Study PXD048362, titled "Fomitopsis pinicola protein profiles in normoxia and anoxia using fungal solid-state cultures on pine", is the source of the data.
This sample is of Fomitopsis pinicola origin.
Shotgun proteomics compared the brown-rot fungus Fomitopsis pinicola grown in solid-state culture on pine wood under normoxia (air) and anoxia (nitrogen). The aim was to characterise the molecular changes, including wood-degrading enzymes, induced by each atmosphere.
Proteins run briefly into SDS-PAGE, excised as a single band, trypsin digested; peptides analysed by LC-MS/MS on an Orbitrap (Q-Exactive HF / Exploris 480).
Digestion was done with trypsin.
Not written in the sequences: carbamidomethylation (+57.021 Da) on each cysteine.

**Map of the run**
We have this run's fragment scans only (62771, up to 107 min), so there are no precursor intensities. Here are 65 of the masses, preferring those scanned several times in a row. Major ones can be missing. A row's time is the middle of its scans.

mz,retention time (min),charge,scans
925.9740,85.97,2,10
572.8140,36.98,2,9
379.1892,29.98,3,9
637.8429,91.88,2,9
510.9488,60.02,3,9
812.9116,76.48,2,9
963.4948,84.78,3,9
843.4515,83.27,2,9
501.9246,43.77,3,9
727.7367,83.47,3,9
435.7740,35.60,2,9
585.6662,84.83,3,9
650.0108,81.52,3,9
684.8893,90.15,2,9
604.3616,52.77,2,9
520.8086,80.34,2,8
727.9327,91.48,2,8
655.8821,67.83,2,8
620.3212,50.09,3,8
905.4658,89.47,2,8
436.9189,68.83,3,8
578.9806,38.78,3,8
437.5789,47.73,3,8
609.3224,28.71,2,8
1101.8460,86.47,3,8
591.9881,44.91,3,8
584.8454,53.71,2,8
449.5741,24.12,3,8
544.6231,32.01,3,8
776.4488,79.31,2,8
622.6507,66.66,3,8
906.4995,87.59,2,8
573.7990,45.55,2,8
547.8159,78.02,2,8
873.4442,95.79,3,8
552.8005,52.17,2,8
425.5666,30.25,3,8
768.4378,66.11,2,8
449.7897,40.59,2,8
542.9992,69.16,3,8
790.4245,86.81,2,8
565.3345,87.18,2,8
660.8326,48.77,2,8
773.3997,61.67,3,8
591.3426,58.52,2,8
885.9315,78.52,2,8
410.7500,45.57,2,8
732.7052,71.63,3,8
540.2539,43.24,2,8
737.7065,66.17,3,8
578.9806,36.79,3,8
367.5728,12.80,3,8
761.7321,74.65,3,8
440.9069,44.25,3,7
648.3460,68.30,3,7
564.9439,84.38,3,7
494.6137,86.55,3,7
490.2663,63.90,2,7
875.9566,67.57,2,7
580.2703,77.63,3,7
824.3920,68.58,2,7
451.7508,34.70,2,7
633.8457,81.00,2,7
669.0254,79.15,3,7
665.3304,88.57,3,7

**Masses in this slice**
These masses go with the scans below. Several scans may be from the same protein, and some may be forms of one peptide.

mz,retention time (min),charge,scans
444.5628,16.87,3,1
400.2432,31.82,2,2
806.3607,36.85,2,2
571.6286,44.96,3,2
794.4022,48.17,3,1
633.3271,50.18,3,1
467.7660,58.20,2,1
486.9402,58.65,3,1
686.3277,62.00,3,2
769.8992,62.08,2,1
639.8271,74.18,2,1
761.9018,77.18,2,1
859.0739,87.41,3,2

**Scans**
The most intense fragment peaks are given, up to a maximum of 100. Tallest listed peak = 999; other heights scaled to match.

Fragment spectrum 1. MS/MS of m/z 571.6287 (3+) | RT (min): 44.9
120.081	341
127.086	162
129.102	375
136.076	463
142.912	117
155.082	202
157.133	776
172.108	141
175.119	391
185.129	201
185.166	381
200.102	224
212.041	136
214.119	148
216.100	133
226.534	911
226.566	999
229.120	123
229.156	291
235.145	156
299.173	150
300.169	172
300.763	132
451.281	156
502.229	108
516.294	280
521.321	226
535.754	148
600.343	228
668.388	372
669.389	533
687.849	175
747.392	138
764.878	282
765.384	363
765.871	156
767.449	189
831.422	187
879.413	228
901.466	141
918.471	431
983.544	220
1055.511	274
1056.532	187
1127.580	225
Peak identities:
120.081	F immonium
157.133	a2
175.119	y1
185.129	b2
214.119	GGV internal
516.294	y5
687.849	y13++
764.878	y15++
765.384	y15++ isotope
831.422	y8
918.471	y9
1055.511	y10
Call: ALGPTFAHSLSDGGVQR
How sure: 90%
Protein: Anthranilate phosphoribosyltransferase (DAEQUDRAFT_750808, A0A165QJE2, Daedalea quercina)

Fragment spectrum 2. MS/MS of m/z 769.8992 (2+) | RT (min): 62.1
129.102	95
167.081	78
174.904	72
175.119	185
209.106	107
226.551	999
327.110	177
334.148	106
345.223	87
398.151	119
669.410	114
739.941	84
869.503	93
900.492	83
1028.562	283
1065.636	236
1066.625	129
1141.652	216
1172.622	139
Peak identities:
175.119	y1
327.110	b2
334.148	b3-CH4SO
345.223	y3
398.151	b3
900.492	y7
1028.562	y8
1141.652	y9
Call: (ac)-M(ox)HAIQQQLWAVR
How sure: 99%
Protein: Autophagy-related protein 3 (FOMPIDRAFT_1021827, S8EHH8, Fomitopsis schrenkii)

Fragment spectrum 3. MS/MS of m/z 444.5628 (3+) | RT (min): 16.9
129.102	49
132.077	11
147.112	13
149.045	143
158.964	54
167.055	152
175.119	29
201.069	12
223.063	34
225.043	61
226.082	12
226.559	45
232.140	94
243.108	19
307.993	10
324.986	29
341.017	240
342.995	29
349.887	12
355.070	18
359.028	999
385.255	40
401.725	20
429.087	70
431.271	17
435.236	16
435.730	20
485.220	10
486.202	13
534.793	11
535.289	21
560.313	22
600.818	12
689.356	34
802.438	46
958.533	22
Peak identities:
129.102	y1-H2O
147.112	y1
401.725	y6++
431.271	y3
534.793	y9-H2O++
535.289	y9-NH3++
560.313	y4
600.818	y10++
689.356	y5
802.438	y6
958.533	y8
Call: MNQGVLEEQRK
How sure: 90%
Protein: Autophagy-related protein 3 (FOMPIDRAFT_1021827, S8EHH8, Fomitopsis schrenkii)

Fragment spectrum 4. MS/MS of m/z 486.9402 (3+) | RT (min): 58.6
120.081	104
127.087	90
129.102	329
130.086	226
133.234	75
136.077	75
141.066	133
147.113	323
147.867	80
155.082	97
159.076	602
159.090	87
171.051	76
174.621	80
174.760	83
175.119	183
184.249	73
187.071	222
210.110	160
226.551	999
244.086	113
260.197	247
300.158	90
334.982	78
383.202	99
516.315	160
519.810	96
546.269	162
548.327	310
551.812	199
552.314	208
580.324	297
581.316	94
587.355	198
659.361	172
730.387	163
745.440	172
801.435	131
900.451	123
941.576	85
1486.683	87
Peak identities:
136.077	Y immonium
175.119	y1
383.202	b3
516.315	y4
546.269	b4
587.355	y5
659.361	b5
730.387	b6
801.435	b7
Call: RPEYLAAAAEVLR
How sure: 99%
Protein: Anthranilate phosphoribosyltransferase (DAEQUDRAFT_750808, A0A165QJE2, Daedalea quercina)

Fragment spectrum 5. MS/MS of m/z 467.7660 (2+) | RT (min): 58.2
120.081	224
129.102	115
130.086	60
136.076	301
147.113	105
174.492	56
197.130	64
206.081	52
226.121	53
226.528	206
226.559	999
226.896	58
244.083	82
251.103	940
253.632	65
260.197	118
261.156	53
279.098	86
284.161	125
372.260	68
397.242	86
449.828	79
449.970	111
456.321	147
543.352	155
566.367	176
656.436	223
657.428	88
Peak identities:
129.102	y1-H2O
130.086	y1-NH3
136.076	Y immonium
147.113	y1
197.130	PV internal
251.103	a2
260.197	y2
279.098	b2
284.161	SPV internal
456.321	y4
543.352	y5
656.436	y6
Call: DYLSPVLK
How sure: 99%
Protein: Autophagy-related protein 3 (FOMPIDRAFT_1021827, S8EHH8, Fomitopsis schrenkii)

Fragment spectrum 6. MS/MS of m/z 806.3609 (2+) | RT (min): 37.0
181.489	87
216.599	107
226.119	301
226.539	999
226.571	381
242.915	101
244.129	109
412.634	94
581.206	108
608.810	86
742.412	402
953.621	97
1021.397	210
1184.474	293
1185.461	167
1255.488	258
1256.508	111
Peak identities:
226.119	b3-H2O
244.129	b3
1021.397	y9
1184.474	y10
1255.488	y11
Call: ATALAYTDADEDAER
How sure: 90%
Protein: Autophagy-related protein 3 (FOMPIDRAFT_1021827, S8EHH8, Fomitopsis schrenkii)

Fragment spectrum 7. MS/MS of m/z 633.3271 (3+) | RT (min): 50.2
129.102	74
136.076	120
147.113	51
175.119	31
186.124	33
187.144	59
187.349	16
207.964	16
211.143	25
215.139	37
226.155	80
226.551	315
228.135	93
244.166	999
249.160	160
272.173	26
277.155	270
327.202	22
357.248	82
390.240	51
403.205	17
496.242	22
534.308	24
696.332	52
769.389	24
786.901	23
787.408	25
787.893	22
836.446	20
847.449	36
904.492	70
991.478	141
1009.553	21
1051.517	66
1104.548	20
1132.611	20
Peak identities: -
Call: unassigned

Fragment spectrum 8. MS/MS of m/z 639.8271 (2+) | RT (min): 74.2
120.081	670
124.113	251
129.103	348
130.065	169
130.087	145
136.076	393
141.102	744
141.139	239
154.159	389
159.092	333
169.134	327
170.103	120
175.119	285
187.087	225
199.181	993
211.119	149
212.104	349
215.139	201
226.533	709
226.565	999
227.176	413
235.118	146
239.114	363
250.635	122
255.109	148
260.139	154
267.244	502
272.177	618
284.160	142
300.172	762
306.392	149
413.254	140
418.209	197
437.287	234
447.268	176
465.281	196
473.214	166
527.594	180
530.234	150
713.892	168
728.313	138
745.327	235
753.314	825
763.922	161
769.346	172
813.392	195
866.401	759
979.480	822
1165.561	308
Peak identities:
136.076	Y immonium
159.092	W immonium
175.119	y1
272.177	a2
300.172	b2
413.254	b3
418.209	y3
753.314	y6
866.401	y7
979.480	y8
1165.561	y9
Call: IWLIGYDENR
How sure: 99%
Protein: Autophagy-related protein 3 (FOMPIDRAFT_1021827, S8EHH8, Fomitopsis schrenkii)

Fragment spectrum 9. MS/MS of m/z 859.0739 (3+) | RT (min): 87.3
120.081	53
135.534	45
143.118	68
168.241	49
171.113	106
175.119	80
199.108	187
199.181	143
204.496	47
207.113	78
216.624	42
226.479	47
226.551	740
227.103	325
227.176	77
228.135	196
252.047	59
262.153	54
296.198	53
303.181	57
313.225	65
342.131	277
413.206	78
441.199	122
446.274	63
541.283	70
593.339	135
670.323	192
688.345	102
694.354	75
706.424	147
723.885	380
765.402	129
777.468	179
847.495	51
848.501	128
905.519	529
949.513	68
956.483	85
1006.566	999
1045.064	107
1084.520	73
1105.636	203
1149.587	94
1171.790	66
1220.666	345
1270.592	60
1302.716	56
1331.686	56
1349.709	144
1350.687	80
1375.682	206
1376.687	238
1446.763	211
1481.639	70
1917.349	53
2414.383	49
Peak identities:
120.081	F immonium
175.119	y1
199.181	a2
227.176	b2
296.198	b3-H2O
303.181	y3
541.283	y5
670.323	y6
1084.520	y9
1270.592	y11
1376.687	b14
Call: LLSFGDLSATGNEADEWVETHAGR
How sure: 90%
Protein: Autophagy-related protein 3 (FOMPIDRAFT_1021827, S8EHH8, Fomitopsis schrenkii)
Likely interfering peptide: IGTPEDVTGAAIFLASR (2+), giving b2 171.113, y2 262.153, y4 446.274, y5 593.339, y6 706.424, y7 777.468, y8 848.501, y9 905.519, y10 1006.566, y11 1105.636, y12 1220.666, y13 1349.709, y14 1446.763

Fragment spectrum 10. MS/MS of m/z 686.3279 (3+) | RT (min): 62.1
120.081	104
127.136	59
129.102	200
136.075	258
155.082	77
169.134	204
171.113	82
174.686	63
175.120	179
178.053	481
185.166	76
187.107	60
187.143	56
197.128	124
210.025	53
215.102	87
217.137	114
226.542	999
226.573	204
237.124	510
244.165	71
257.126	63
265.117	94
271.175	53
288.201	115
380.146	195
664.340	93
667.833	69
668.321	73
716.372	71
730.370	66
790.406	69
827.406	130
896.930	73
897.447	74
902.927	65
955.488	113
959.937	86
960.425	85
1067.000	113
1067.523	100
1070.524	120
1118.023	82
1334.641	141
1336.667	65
Peak identities:
136.075	Y immonium
175.120	y1
237.124	a2
265.117	b2
380.146	b3
664.340	y5
667.833	y10++
827.406	y6
896.930	y14++
955.488	y7
1070.524	y8
1334.641	y10
Call: TYDVMITYDKYYQTPR
How sure: 99%
Protein: Autophagy-related protein 3 (FOMPIDRAFT_1021827, S8EHH8, Fomitopsis schrenkii)

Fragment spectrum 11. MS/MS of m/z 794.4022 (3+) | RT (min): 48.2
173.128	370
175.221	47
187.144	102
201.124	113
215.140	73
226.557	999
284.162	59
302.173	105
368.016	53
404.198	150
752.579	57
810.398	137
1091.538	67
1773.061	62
Peak identities:
173.128	a2
201.124	b2
284.162	b3-H2O
302.173	b3
404.198	y3
810.398	y15++
Call: TVTIEAFPHSTSLQAASVHPCK
How sure: 60%
Close rivals: something else, probability 40%
Protein: Autophagy-related protein 3 (FOMPIDRAFT_1021827, S8EHH8, Fomitopsis schrenkii), if the peptide is right

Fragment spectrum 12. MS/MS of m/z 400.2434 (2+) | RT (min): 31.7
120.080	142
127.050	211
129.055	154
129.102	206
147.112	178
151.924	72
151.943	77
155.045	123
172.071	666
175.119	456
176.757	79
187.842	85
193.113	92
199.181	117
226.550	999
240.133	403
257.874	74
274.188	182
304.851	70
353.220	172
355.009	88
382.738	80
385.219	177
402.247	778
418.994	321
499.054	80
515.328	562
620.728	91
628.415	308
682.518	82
Peak identities:
155.045	b2-NH3
172.071	b2
175.119	y1
274.188	y2
385.219	y3-NH3
402.247	y3
515.328	y4
628.415	y5
Call: GNLLQVR
How sure: 98%
Protein: Autophagy-related protein 3 (FOMPIDRAFT_1021827, S8EHH8, Fomitopsis schrenkii)

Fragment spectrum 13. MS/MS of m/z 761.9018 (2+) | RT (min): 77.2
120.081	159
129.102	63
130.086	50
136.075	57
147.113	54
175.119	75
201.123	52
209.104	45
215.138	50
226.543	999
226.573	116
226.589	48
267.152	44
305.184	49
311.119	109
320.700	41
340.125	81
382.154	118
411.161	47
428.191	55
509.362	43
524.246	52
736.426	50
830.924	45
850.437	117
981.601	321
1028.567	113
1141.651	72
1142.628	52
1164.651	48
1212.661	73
Compared with scan 2, the neutral mass is about 15.99 Da lighter. Recurring here: that scan's y1, y8 and y9. Shifted by that mass: that scan's b2 to 311.119, b3 to 382.154.
Peak identities:
175.119	y1
311.119	b2
382.154	b3
1028.567	y8
1141.651	y9
Call: (ac)-MHAIQQQLWAVR
How sure: 90%
Protein: Autophagy-related protein 3 (FOMPIDRAFT_1021827, S8EHH8, Fomitopsis schrenkii)

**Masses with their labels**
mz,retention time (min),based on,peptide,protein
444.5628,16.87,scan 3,MNQGVLEEQRK,Autophagy-related protein 3 (S8EHH8)
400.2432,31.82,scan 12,GNLLQVR,Autophagy-related protein 3 (S8EHH8)
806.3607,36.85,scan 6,ATALAYTDADEDAER,Autophagy-related protein 3 (S8EHH8)
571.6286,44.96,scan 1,ALGPTFAHSLSDGGVQR,Anthranilate phosphoribosyltransferase (A0A165QJE2)
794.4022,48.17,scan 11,TVTIEAFPHSTSLQAASVHPCK (uncertain),"Autophagy-related protein 3 (S8EHH8), if the peptide is right"
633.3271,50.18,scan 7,unassigned,-
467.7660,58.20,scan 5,DYLSPVLK,Autophagy-related protein 3 (S8EHH8)
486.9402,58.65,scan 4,RPEYLAAAAEVLR,Anthranilate phosphoribosyltransferase (A0A165QJE2)
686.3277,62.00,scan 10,TYDVMITYDKYYQTPR,Autophagy-related protein 3 (S8EHH8)
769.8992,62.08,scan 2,(ac)-M(ox)HAIQQQLWAVR,Autophagy-related protein 3 (S8EHH8)
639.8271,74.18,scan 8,IWLIGYDENR,Autophagy-related protein 3 (S8EHH8)
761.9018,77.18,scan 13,(ac)-MHAIQQQLWAVR,Autophagy-related protein 3 (S8EHH8)
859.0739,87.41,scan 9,LLSFGDLSATGNEADEWVETHAGR,Autophagy-related protein 3 (S8EHH8)

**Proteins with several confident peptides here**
- Scans 1 and 4: 2 peptides of Anthranilate phosphoribosyltransferase (DAEQUDRAFT_750808, A0A165QJE2, Daedalea quercina). These scans cover residues 61-73 and 212-228 of its 361 residues.
- Scans 2, 3, 5, 6, 8, 9, 10, 12 and 13: 8 peptides of Autophagy-related protein 3 (FOMPIDRAFT_1021827, S8EHH8, Fomitopsis schrenkii). These scans cover residues 1-20, 81-119, 206-238 and 291-301 of its 373 residues. Scan 11 may belong here too.